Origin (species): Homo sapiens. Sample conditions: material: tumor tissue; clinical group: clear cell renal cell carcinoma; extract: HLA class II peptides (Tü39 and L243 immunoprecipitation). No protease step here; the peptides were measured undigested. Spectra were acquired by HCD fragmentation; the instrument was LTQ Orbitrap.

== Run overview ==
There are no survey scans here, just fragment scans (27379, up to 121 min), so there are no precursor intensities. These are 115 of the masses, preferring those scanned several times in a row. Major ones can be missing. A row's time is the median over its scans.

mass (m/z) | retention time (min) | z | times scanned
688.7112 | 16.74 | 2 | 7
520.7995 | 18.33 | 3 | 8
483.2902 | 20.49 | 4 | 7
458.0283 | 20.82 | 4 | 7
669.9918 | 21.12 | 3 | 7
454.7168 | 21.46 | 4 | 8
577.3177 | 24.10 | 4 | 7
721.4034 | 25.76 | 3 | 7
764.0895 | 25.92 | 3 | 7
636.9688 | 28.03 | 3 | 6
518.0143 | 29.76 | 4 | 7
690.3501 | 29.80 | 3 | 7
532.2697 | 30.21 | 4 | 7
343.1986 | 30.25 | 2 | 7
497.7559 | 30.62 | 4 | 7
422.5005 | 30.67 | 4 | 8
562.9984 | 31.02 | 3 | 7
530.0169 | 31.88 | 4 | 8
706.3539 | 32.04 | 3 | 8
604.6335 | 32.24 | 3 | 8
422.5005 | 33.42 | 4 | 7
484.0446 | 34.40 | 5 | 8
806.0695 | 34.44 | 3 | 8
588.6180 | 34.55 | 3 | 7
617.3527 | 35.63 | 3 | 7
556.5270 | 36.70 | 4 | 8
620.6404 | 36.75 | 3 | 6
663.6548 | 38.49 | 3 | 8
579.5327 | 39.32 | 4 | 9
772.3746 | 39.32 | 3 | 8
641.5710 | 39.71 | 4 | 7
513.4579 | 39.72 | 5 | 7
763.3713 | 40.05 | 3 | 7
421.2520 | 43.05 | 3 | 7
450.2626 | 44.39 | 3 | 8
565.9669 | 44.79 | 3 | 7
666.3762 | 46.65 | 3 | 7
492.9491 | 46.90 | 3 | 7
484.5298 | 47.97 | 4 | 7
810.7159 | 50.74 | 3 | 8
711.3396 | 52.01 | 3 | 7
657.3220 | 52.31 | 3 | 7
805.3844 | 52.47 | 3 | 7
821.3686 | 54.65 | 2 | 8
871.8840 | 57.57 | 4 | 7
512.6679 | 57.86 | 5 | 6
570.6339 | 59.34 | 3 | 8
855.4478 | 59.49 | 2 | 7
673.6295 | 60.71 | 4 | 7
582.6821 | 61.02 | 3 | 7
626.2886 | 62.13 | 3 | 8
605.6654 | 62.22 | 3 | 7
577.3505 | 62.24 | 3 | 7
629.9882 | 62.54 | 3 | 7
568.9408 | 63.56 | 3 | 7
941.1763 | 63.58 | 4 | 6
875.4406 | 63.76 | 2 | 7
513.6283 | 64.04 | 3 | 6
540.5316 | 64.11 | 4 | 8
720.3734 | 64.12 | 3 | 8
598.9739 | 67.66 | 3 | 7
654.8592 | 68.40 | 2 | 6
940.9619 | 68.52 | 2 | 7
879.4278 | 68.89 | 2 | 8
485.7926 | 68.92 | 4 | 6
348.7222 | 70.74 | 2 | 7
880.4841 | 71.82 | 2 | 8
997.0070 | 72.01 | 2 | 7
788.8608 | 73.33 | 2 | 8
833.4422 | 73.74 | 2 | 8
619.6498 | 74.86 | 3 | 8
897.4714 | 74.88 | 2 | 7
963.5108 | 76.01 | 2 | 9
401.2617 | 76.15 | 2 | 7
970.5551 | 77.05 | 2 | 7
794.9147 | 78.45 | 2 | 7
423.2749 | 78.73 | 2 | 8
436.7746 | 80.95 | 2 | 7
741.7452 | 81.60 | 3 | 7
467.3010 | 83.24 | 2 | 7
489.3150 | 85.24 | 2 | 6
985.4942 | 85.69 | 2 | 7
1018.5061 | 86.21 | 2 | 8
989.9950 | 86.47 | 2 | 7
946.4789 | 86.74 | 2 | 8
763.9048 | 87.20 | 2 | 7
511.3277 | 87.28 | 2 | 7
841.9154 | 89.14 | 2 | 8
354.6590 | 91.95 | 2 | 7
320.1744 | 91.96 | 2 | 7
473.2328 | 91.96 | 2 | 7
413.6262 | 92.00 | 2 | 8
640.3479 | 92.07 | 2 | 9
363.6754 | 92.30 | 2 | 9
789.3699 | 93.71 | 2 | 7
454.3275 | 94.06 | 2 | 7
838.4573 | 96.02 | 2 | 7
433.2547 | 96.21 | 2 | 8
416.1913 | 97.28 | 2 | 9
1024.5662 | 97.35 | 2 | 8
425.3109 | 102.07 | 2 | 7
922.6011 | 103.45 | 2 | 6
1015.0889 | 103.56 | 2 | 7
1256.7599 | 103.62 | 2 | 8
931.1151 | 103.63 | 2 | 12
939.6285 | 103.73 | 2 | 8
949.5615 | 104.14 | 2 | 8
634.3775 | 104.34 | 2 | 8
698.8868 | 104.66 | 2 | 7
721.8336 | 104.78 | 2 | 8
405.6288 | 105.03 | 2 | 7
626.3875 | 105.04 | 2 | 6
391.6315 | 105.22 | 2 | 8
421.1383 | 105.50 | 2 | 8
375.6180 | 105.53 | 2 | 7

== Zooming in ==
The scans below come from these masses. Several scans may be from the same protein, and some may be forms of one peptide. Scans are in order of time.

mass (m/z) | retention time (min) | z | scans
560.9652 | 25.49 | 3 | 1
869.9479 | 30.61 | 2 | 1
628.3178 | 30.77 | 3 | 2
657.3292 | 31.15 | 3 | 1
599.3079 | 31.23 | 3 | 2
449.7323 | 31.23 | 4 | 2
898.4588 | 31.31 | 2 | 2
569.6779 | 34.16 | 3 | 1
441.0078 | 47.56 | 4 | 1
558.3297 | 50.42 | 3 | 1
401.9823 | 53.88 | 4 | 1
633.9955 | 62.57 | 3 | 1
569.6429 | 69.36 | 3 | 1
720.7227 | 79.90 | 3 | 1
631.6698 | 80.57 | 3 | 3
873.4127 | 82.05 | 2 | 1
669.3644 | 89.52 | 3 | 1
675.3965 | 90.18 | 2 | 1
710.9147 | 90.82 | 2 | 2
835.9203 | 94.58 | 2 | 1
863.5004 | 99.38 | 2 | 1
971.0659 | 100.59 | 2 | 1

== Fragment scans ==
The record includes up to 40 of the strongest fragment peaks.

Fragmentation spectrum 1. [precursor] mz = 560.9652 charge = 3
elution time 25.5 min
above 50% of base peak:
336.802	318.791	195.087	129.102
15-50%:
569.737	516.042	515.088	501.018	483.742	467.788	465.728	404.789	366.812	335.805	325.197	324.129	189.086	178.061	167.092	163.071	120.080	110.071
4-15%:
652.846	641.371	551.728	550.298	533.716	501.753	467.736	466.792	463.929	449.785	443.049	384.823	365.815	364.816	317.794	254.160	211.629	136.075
Labelled peaks:
| m/z | ion |
|---|---|
| 110.071 | Imm-H |
| 120.080 | Imm-F |
| 163.071 | y2 |
| 167.092 | a2 |
| 195.087 | b2 |
| 324.129 | b3 |
| 652.846 | b11²⁺ |
Likeliest peptide: GHEFIVKREHALTSG - high, 90%
Source protein: Elongin-C (ELOC, Q15369)

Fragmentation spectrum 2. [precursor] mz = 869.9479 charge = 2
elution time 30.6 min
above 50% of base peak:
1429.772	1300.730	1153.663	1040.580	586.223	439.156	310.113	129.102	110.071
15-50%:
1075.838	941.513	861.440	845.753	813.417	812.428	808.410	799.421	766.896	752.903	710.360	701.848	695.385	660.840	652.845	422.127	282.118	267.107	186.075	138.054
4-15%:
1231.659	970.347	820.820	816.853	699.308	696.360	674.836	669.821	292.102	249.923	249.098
Labelled peaks:
| m/z | ion |
|---|---|
| 110.071 | Imm-H |
| 249.098 | int HE-H2O |
| 267.107 | int HE |
| 282.118 | a3 |
| 292.102 | b3-H2O |
| 310.113 | b3 |
| 439.156 | b4 |
| 586.223 | b5 |
| 674.836 | b11²⁺ |
| 699.308 | b6 |
| 701.848 | b12-NH3²⁺ |
| 710.360 | b12²⁺ |
| 766.896 | b13²⁺ |
| 808.410 | b14-H2O²⁺ |
| 812.428 | y14²⁺ |
| 813.417 | y7 |
| 941.513 | y8 |
| 1040.580 | y9 |
| 1153.663 | y10 |
| 1300.730 | y11 |
| 1429.772 | y12 |
Likeliest peptide: DGHEFIVKREHALTS - very high, 99%
Source protein: Elongin-C (ELOC, Q15369)

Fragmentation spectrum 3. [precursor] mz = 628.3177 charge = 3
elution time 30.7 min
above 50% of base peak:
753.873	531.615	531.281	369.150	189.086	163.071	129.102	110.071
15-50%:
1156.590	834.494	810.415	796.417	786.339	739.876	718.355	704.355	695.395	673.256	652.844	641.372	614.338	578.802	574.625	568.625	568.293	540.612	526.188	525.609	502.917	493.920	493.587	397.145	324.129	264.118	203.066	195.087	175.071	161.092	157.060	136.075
Relative to scan 1, this peptide measures about 202.06 Da heavier. The peaks in common include scan 1's y2. Moved by the same mass, divided by the ion's charge: scan 1's b2 to 397.145 (b4 here), b3 to 526.188 (b5 here), b11²⁺ to 753.873 (b13²⁺ here).
Labelled peaks:
| m/z | ion |
|---|---|
| 110.071 | Imm-H |
| 163.071 | y2 |
| 175.071 | a2 |
| 203.066 | b2 |
| 264.118 | y3 |
| 324.129 | int GHE |
| 369.150 | a4 |
| 397.145 | b4 |
| 526.188 | b5 |
| 673.256 | b6 |
| 718.355 | b12²⁺ |
| 753.873 | b13²⁺ |
| 786.339 | b7 |
| 810.415 | b14²⁺ |
Likeliest peptide: SDGHEFIVKREHALTSG - very high, 99%
Source protein: Elongin-C (ELOC, Q15369)

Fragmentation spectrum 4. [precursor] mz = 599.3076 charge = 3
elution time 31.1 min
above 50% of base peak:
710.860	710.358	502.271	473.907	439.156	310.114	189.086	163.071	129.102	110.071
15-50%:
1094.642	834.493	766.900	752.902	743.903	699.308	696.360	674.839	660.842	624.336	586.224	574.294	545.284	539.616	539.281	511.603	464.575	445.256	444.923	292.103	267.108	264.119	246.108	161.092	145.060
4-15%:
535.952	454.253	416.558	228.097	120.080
Relative to scan 2, the neutral mass is about 57.02 Da heavier. Recurring here: that scan's b3, b4, b5, b6, b11²⁺, b12²⁺ and b13²⁺.
Labelled peaks:
| m/z | ion |
|---|---|
| 110.071 | Imm-H |
| 120.080 | Imm-F |
| 145.060 | a2 |
| 161.092 | int TS-CO |
| 163.071 | y2 |
| 189.086 | int TS |
| 246.108 | y3-H2O |
| 264.119 | y3 |
| 267.108 | int HE |
| 292.103 | b3-H2O |
| 310.114 | b3 |
| 439.156 | b4 |
| 586.224 | b5 |
| 674.839 | b11²⁺ |
| 699.308 | b6 |
| 710.358 | b12²⁺ |
| 710.860 | b12²⁺ iso1 |
| 743.903 | y13²⁺ |
| 766.900 | b13²⁺ |
Likeliest peptide: DGHEFIVKREHALTSG - very high, 99%
Source protein: Elongin-C (ELOC, Q15369)

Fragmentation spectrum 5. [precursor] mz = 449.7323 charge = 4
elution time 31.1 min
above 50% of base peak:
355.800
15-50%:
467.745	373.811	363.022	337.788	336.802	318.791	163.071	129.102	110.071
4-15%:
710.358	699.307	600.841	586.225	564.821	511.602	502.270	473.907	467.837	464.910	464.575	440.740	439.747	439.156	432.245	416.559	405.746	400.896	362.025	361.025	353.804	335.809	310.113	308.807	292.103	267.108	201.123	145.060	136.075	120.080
Same neutral mass as scan 4, at another charge and at about the same time. The peaks in common include scan 4's b3, b4, b5, b6, b12²⁺ and y2.
Labelled peaks:
| m/z | ion |
|---|---|
| 110.071 | Imm-H |
| 120.080 | Imm-F |
| 145.060 | a2 |
| 163.071 | y2 |
| 292.103 | b3-H2O |
| 310.113 | b3 |
| 439.156 | b4 |
| 473.907 | b12³⁺ |
| 511.602 | b13³⁺ |
| 586.225 | b5 |
| 699.307 | b6 |
| 710.358 | b12²⁺ |
Likeliest peptide: DGHEFIVKREHALTSG - high, 90%
Source protein: Elongin-C (ELOC, Q15369)

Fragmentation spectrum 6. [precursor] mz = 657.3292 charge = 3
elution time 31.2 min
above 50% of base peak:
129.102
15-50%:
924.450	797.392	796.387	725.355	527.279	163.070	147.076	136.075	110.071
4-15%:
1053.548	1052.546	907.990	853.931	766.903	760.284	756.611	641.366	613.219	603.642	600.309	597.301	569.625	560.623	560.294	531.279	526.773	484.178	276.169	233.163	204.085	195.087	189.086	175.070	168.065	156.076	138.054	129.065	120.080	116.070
Compared with scan 3, the neutral mass is about 87.03 Da heavier. The peaks in common include scan 3's y2. Shifted by that mass, divided by the ion's charge: scan 3's b4 to 484.178 (b5 here), b5 to 613.219 (b6 here), b6 to 760.284 (b7 here), b13²⁺ to 797.392 (b14²⁺ here), b14²⁺ to 853.931 (b15²⁺ here).
Labelled peaks:
| m/z | ion |
|---|---|
| 110.071 | Imm-H |
| 120.080 | Imm-F |
| 147.076 | a2 |
| 163.070 | y2 |
| 175.070 | b2 |
| 484.178 | b5 |
| 613.219 | b6 |
| 760.284 | b7 |
| 797.392 | b14²⁺ |
| 853.931 | b15²⁺ |
Likeliest peptide: SSDGHEFIVKREHALTSG - high, 90%
Source protein: Elongin-C (ELOC, Q15369)

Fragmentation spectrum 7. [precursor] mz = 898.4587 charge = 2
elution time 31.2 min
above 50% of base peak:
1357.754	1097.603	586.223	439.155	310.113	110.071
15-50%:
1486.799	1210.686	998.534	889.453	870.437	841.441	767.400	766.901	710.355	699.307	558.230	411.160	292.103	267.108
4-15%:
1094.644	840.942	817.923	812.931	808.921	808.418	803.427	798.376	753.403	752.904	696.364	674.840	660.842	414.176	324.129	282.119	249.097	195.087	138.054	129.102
The same neutral mass as scan 4, at another charge and at about the same time. The peaks in common include scan 4's b3, b4, b5, b6, b11²⁺, b12²⁺ and b13²⁺.
Labelled peaks:
| m/z | ion |
|---|---|
| 110.071 | Imm-H |
| 195.087 | int GH |
| 249.097 | int HE-H2O |
| 267.108 | int HE |
| 282.119 | a3 |
| 292.103 | b3-H2O |
| 310.113 | b3 |
| 324.129 | int GHE |
| 411.160 | a4 |
| 414.176 | int HEF |
| 439.155 | b4 |
| 558.230 | a5 |
| 586.223 | b5 |
| 674.840 | b11²⁺ |
| 699.307 | b6 |
| 710.355 | b12²⁺ |
| 766.901 | b13²⁺ |
| 767.400 | b13²⁺ iso1 |
| 798.376 | b7 |
| 803.427 | y14-H2O²⁺ |
| 808.418 | b14-H2O²⁺ |
| 808.921 | b14-H2O²⁺ iso1 |
| 840.942 | y15²⁺ |
| 841.441 | y15²⁺ iso1 |
| 870.437 | y8 |
| 889.453 | precursor-H2O²⁺ |
| 998.534 | y9 |
| 1097.603 | y10 |
| 1210.686 | y11 |
| 1357.754 | y12 |
| 1486.799 | y13 |
Likeliest peptide: DGHEFIVKREHALTSG - very high, 99%
Source protein: Elongin-C (ELOC, Q15369)

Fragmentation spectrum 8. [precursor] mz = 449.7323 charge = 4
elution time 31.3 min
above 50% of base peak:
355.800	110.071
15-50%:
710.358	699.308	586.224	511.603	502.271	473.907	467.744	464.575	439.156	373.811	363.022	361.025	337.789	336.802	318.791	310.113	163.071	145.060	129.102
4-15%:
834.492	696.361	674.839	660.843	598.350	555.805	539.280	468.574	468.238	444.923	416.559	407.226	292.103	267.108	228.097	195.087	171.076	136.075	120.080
The same precursor as scan 5 and at about the same time. The peaks in common include scan 5's b3, b4, b5, b6, b12²⁺, b12³⁺, b13³⁺ and y2.
Labelled peaks:
| m/z | ion |
|---|---|
| 110.071 | Imm-H |
| 120.080 | Imm-F |
| 145.060 | a2 |
| 163.071 | y2 |
| 292.103 | b3-H2O |
| 310.113 | b3 |
| 439.156 | b4 |
| 473.907 | b12³⁺ |
| 511.603 | b13³⁺ |
| 586.224 | b5 |
| 674.839 | b11²⁺ |
| 699.308 | b6 |
| 710.358 | b12²⁺ |
Likeliest peptide: DGHEFIVKREHALTSG - very high, 99%
Source protein: Elongin-C (ELOC, Q15369)

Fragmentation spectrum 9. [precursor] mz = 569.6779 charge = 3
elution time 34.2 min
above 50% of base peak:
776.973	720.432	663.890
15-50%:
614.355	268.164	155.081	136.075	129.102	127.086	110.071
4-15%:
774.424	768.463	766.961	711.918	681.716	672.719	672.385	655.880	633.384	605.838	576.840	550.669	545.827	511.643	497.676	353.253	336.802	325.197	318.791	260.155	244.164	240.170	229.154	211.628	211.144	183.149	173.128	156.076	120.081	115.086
Labelled peaks:
| m/z | ion |
|---|---|
| 110.071 | Imm-H |
| 120.081 | Imm-F |
| 127.086 | a2 |
| 155.081 | b2 |
| 183.149 | int PL-CO |
| 211.144 | int PL |
| 240.170 | a3 |
| 268.164 | b3 |
| 545.827 | y9²⁺ |
| 550.669 | y14³⁺ |
| 605.838 | y10-NH3²⁺ |
| 614.355 | y10²⁺ |
| 663.890 | y11²⁺ |
| 711.918 | y12-NH3²⁺ |
| 720.432 | y12²⁺ |
| 766.961 | b13²⁺ |
| 768.463 | y13-NH3²⁺ |
| 776.973 | y13²⁺ |
Likeliest peptide: GPLIVHKRSRFIQVG - high, 90%
Source protein: Complement factor B (CFB, P00751)

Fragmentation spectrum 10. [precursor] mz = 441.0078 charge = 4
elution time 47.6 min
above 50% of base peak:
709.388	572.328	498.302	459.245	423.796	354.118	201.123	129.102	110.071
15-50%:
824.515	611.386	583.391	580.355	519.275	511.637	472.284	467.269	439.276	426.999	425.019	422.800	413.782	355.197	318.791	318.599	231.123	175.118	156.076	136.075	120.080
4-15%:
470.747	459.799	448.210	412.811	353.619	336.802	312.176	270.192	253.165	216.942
Labelled peaks:
| m/z | ion |
|---|---|
| 110.071 | Imm-H |
| 120.080 | Imm-F |
| 175.118 | y1 |
| 201.123 | a2 |
| 270.192 | int IR |
| 312.176 | y2 |
| 355.197 | y5²⁺ |
| 459.245 | y3 |
| 470.747 | y7²⁺ |
| 498.302 | b4 |
| 511.637 | y12³⁺ |
| 519.275 | y8²⁺ |
| 572.328 | y4 |
| 583.391 | a5 |
| 611.386 | b5 |
| 709.388 | y5 |
Likeliest peptide: DIIRILPCKHIFHR - very high, 99%
Source protein: E3 ubiquitin-protein ligase RNF149 (RNF149, Q8NC42)

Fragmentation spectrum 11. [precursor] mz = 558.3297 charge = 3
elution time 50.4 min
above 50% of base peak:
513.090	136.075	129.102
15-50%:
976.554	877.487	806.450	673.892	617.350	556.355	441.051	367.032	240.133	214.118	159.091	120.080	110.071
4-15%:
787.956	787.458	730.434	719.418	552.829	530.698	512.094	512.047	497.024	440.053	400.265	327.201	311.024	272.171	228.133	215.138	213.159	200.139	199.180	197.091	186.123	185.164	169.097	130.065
Labelled peaks:
| m/z | ion |
|---|---|
| 136.075 | Imm-Y |
| 186.123 | a2 |
| 197.091 | b2-NH3 |
| 214.118 | b2 |
| 272.171 | y2 |
| 327.201 | b3 |
| 400.265 | y3 |
| 552.829 | y10²⁺ |
| 556.355 | y5 |
| 617.350 | y11²⁺ |
| 673.892 | y12²⁺ |
| 719.418 | y6 |
| 730.434 | y13²⁺ |
| 787.458 | y14²⁺ |
| 787.956 | y14²⁺ iso1 |
| 806.450 | y7 |
| 877.487 | y8 |
| 976.554 | y9 |
Likeliest peptide: VNLIEKVASYGVKPR - very high, 99%
Source protein: Complement factor B (CFB, P00751)

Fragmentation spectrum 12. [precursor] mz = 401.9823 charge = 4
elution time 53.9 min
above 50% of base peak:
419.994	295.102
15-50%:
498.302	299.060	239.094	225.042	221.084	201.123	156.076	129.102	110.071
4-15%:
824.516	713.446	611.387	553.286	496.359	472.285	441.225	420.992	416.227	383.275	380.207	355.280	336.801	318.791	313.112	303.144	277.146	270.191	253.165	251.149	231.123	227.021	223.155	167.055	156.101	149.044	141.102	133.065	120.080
Against scan 10, the neutral mass is about 156.10 Da lighter. Recurring here: scan 10's b4 and b5. Shifted by that mass, divided by the ion's charge: that scan's y2 to 156.076 (y1 here), y3 to 303.144 (y2 here), y4 to 416.227 (y3 here), y5 to 553.286 (y4 here), y5²⁺ to 277.146 (y4²⁺ here).
Labelled peaks:
| m/z | ion |
|---|---|
| 110.071 | Imm-H |
| 120.080 | Imm-F |
| 156.076 | y1 |
| 201.123 | a2 |
| 277.146 | y4²⁺ |
| 303.144 | y2 |
| 383.275 | int IIR |
| 416.227 | y3 |
| 441.225 | y7²⁺ |
| 496.359 | int IIRI |
| 498.302 | b4 |
| 553.286 | y4 |
| 611.387 | b5 |
Likeliest peptide: DIIRILPCKHIFH - very high, 99%
Source protein: E3 ubiquitin-protein ligase RNF149 (RNF149, Q8NC42)

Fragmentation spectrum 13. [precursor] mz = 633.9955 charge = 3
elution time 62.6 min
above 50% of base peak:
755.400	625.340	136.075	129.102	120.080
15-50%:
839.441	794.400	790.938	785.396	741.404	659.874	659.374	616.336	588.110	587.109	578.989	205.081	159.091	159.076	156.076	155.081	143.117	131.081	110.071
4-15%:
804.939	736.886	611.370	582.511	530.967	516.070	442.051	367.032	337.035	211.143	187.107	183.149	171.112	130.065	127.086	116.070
Labelled peaks:
| m/z | ion |
|---|---|
| 120.080 | Imm-F |
| 136.075 | Imm-Y |
| 205.081 | y2 |
| 611.370 | b5 |
| 616.336 | b10-H2O²⁺ |
| 625.340 | b10²⁺ |
| 755.400 | b12²⁺ |
| 804.939 | b13²⁺ |
| 839.441 | b14-H2O²⁺ |
Likeliest peptide: RNRALIQYFSPYVSAD - high, 90%
Source protein: COP9 signalosome complex subunit 1 (GPS1, Q13098)

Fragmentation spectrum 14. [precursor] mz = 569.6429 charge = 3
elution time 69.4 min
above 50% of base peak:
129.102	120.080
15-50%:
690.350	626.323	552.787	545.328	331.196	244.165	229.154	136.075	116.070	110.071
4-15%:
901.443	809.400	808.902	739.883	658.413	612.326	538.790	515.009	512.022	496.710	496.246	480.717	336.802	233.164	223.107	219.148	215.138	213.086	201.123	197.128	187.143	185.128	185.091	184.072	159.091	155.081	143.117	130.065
Labelled peaks:
| m/z | ion |
|---|---|
| 110.071 | Imm-H |
| 116.070 | y1 |
| 120.080 | Imm-F |
| 229.154 | y2 |
| 496.246 | b8²⁺ |
| 552.787 | b9²⁺ |
| 626.323 | b10²⁺ |
| 690.350 | b11²⁺ |
| 739.883 | b12²⁺ |
Likeliest peptide: HARDFHINLFQVLP - high, 90%
Source protein: Complement factor B (CFB, P00751)

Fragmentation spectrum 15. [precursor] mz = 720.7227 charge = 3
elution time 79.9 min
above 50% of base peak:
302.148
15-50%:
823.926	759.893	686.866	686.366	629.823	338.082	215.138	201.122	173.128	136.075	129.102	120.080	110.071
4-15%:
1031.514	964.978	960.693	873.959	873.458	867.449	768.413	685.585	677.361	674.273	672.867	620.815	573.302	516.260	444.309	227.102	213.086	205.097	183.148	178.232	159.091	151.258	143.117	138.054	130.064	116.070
Labelled peaks:
| m/z | ion |
|---|---|
| 110.071 | Imm-H |
| 120.080 | Imm-F |
| 159.091 | Imm-W |
| 205.097 | y1 |
| 302.148 | y2 |
| 516.260 | b9²⁺ |
| 620.815 | b11-H2O²⁺ |
| 629.823 | b11²⁺ |
| 677.361 | b12-H2O²⁺ |
| 686.366 | b12²⁺ |
| 686.866 | b12²⁺ iso1 |
| 759.893 | b13²⁺ |
| 823.926 | b14²⁺ |
| 873.458 | b15²⁺ |
| 873.959 | b15²⁺ iso1 |
| 1031.514 | b9 |
Likeliest peptide: VPAHARDFHINLFQVLPW - high, 90%
Source protein: Complement factor B (CFB, P00751)

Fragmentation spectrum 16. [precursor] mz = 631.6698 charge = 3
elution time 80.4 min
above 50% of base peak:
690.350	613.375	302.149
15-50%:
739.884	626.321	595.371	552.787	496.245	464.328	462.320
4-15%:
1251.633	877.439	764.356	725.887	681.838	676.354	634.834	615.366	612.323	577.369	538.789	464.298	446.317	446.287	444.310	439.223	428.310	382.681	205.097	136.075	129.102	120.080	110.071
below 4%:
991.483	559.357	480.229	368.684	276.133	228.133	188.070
Compared with scan 14, this peptide measures about 186.08 Da heavier. The peaks in common include that scan's b8²⁺, b9²⁺, b10²⁺, b11²⁺ and b12²⁺. Moved by the same mass: that scan's y1 to 302.149 (y2 here).
Labelled peaks:
| m/z | ion |
|---|---|
| 110.071 | Imm-H |
| 120.080 | Imm-F |
| 205.097 | y1 |
| 228.133 | int IN |
| 276.133 | int FQ |
| 302.149 | y2 |
| 382.681 | b6²⁺ |
| 439.223 | b7²⁺ |
| 480.229 | b4 |
| 496.245 | b8²⁺ |
| 552.787 | b9²⁺ |
| 626.321 | b10²⁺ |
| 681.838 | b11-NH3²⁺ |
| 690.350 | b11²⁺ |
| 739.884 | b12²⁺ |
| 764.356 | b6 |
| 877.439 | b7 |
| 991.483 | b8 |
| 1251.633 | b10 |
Likeliest peptide: HARDFHINLFQVLPW - very high, 99%
Source protein: Complement factor B (CFB, P00751)

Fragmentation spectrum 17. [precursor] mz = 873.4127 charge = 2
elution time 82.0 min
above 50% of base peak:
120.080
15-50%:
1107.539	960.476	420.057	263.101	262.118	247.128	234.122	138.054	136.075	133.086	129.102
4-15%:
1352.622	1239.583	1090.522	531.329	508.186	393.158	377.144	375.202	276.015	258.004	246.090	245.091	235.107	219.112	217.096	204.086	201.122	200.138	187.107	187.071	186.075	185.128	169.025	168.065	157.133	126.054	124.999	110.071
Labelled peaks:
| m/z | ion |
|---|---|
| 120.080 | Imm-F |
| 200.138 | b2 |
| 247.128 | y2 |
| 377.144 | int NFD |
| 393.158 | int FMN |
| 508.186 | int MNFD |
| 531.329 | b5 |
| 960.476 | b9 |
| 1090.522 | b10-NH3 |
| 1107.539 | b10 |
| 1352.622 | b12 |
Likeliest peptide: AKFALNGEEFMNFDL - high, 90%
Source protein: IgG receptor FcRn large subunit p51 (FCGRT, P55899)

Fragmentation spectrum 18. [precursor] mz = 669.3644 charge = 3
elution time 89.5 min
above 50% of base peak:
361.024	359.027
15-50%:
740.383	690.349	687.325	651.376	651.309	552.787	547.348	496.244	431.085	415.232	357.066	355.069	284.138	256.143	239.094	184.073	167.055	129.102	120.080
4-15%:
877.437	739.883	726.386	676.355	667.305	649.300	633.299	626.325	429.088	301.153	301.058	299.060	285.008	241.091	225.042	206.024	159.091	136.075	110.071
Compared with scan 16, this peptide measures about 113.08 Da heavier. Shared peaks include scan 16's b7, b8²⁺, b9²⁺, b10²⁺, b11²⁺ and b12²⁺. Moved by the same mass: that scan's y2 to 415.232 (y3 here).
Labelled peaks:
| m/z | ion |
|---|---|
| 110.071 | Imm-H |
| 120.080 | Imm-F |
| 159.091 | Imm-W |
| 415.232 | y3 |
| 496.244 | b8²⁺ |
| 552.787 | b9²⁺ |
| 626.325 | b10²⁺ |
| 690.349 | b11²⁺ |
| 739.883 | b12²⁺ |
| 877.437 | b7 |
Likeliest peptide: HARDFHINLFQVLPWL - high, 90%
Source protein: Complement factor B (CFB, P00751)

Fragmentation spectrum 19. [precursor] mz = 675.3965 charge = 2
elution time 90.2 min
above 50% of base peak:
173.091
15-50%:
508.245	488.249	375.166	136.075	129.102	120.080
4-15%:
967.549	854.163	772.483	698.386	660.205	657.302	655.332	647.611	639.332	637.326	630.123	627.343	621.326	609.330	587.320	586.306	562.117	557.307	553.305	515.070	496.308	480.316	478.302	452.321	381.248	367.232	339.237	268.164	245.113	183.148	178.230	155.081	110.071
Labelled peaks:
| m/z | ion |
|---|---|
| 136.075 | Imm-Y |
| 155.081 | b2 |
| 173.091 | y2 |
| 268.164 | b3 |
| 375.166 | int PYN |
| 381.248 | b4 |
| 452.321 | a5 |
| 480.316 | b5 |
| 488.249 | int PYNL |
| 496.308 | y5 |
| 698.386 | int PYNLPL |
| 967.549 | b9 |
Likeliest peptide: GPLIVPYNLPLPG - high, 95%
Source protein: Galectin-3 (LGALS3, P17931)

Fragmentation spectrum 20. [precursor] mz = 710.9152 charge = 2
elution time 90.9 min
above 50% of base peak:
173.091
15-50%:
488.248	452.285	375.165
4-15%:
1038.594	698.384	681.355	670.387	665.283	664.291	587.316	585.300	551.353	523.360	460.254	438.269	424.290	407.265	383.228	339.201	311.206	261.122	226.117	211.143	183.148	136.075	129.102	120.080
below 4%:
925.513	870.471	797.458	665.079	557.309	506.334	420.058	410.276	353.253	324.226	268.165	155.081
Against scan 19, this peptide measures about 71.04 Da heavier. Recurring here: scan 19's y2. Moved by the same mass: that scan's b2 to 226.117 (b3 here), b3 to 339.201 (b4 here), b4 to 452.285 (b5 here), b5 to 551.353 (b6 here), b9 to 1038.594 (b10 here).
Labelled peaks:
| m/z | ion |
|---|---|
| 136.075 | Imm-Y |
| 155.081 | y2-H2O |
| 173.091 | y2 |
| 183.148 | int PL-CO |
| 211.143 | int PL |
| 226.117 | b3 |
| 261.122 | int PY |
| 268.165 | y3-H2O |
| 311.206 | a4 |
| 324.226 | int PLI |
| 339.201 | b4 |
| 375.165 | int PYN |
| 383.228 | y4 |
| 424.290 | a5 |
| 438.269 | int NLPL |
| 452.285 | b5 |
| 488.248 | int PYNL |
| 523.360 | a6 |
| 551.353 | b6 |
| 585.300 | int PYNLP |
| 698.384 | int PYNLPL |
| 870.471 | y8 |
| 925.513 | b9 |
| 1038.594 | b10 |
Likeliest peptide: AGPLIVPYNLPLPG - very high, 99%
Source protein: Galectin-3 (LGALS3, P17931)

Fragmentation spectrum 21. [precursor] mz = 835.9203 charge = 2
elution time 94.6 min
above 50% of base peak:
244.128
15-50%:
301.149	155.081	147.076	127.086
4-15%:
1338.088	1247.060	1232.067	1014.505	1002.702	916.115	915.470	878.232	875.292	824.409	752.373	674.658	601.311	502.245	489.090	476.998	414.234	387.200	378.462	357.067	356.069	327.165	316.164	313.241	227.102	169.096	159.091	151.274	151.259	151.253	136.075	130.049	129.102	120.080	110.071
Labelled peaks:
| m/z | ion |
|---|---|
| 120.080 | Imm-F |
| 127.086 | int PG-CO |
| 130.049 | y1-NH3 |
| 147.076 | y1 |
| 155.081 | int PG |
| 159.091 | Imm-W |
| 169.096 | b2 |
| 227.102 | y2-NH3 |
| 244.128 | y2 |
| 301.149 | y3 |
| 316.164 | int PAF |
| 327.165 | b4 |
| 414.234 | y4 |
| 502.245 | int PAFW |
| 601.311 | int PAFWV |
| 1014.505 | b10 |
Likeliest peptide: APGTPAFWVSGWLGPQ - high, 90%
Source protein: IgG receptor FcRn large subunit p51 (FCGRT, P55899)

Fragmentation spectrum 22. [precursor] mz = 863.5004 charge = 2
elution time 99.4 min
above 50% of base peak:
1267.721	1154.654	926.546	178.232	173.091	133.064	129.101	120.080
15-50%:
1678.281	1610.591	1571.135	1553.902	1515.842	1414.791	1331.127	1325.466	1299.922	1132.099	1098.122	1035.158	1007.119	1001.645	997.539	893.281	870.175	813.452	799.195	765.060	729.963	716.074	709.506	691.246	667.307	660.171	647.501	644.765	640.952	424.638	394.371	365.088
Labelled peaks:
| m/z | ion |
|---|---|
| 120.080 | Imm-F |
| 173.091 | y2 |
| 813.452 | y8 |
| 926.546 | y9 |
| 1154.654 | y11 |
| 1267.721 | y12 |
| 1414.791 | y13 |
| 1515.842 | y14 |
| 1553.902 | b14 |
Likeliest peptide: LPTFLVELSRVLANPG - high, 90%
Source protein: Importin subunit beta-1 (KPNB1, Q14974)

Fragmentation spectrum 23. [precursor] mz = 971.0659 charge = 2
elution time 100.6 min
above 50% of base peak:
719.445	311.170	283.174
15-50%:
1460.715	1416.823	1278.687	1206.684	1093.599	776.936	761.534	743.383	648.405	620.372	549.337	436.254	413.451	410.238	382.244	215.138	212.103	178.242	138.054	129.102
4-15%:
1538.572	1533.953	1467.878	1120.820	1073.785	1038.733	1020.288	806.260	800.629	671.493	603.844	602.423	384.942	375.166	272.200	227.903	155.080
Labelled peaks:
| m/z | ion |
|---|---|
| 212.103 | int PGG |
| 215.138 | y2 |
| 311.170 | int PGGV |
| 375.166 | int PYN |
| 410.238 | int PGGVV |
| 436.254 | int PAGPL |
| 549.337 | int PAGPLI |
| 620.372 | b7 |
| 719.445 | b8 |
| 1093.599 | b11 |
| 1206.684 | b12 |
| 1416.823 | b14 |
Likeliest peptide: APAGPLIVPYNLPLPGGVVP - high, 90%
Source protein: Galectin-3 (LGALS3, P17931)

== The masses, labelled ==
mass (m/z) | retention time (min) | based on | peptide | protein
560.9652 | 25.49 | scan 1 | GHEFIVKREHALTSG | ELOC
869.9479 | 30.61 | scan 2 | DGHEFIVKREHALTS | ELOC
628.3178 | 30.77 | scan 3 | SDGHEFIVKREHALTSG | ELOC
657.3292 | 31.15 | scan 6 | SSDGHEFIVKREHALTSG | ELOC
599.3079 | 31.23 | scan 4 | DGHEFIVKREHALTSG | ELOC
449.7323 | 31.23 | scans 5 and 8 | DGHEFIVKREHALTSG | ELOC
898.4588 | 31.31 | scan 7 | DGHEFIVKREHALTSG | ELOC
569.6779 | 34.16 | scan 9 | GPLIVHKRSRFIQVG | CFB
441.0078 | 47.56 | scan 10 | DIIRILPCKHIFHR | RNF149
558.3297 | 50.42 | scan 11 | VNLIEKVASYGVKPR | CFB
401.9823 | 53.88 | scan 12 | DIIRILPCKHIFH | RNF149
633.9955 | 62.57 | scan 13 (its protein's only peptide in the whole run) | RNRALIQYFSPYVSAD | GPS1 (rests on one peptide)
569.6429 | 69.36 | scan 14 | HARDFHINLFQVLP | CFB
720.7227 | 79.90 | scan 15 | VPAHARDFHINLFQVLPW | CFB
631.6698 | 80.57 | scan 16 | HARDFHINLFQVLPW | CFB
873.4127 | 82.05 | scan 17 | AKFALNGEEFMNFDL | FCGRT
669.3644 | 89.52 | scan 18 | HARDFHINLFQVLPWL | CFB
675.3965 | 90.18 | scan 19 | GPLIVPYNLPLPG | LGALS3
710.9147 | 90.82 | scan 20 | AGPLIVPYNLPLPG | LGALS3
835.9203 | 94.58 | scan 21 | APGTPAFWVSGWLGPQ | FCGRT
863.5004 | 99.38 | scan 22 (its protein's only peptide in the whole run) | LPTFLVELSRVLANPG | KPNB1 (rests on one peptide)
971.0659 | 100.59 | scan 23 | APAGPLIVPYNLPLPGGVVP | LGALS3

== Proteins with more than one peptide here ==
- Scans 1, 2, 3, 4, 5, 6, 7 and 8: 5 peptides of Elongin-C (ELOC, Q15369). These scans cover residues 23-40 of its 112 residues.
- Scans 9, 11, 14, 15, 16 and 18: 6 peptides of Complement factor B (CFB, P00751). These scans cover residues 294-308, 701-715 and 734-752 of its 764 residues.
- Scans 10 and 12: 2 peptides of E3 ubiquitin-protein ligase RNF149 (RNF149, Q8NC42). These scans cover residues 280-293 of its 400 residues.
- Scans 17 and 21: 2 peptides of IgG receptor FcRn large subunit p51 (FCGRT, P55899). These scans cover residues 41-56 and 131-145 of its 365 residues.
- Scans 19, 20 and 23: 3 peptides of Galectin-3 (LGALS3, P17931). These scans cover residues 109-128 of its 250 residues.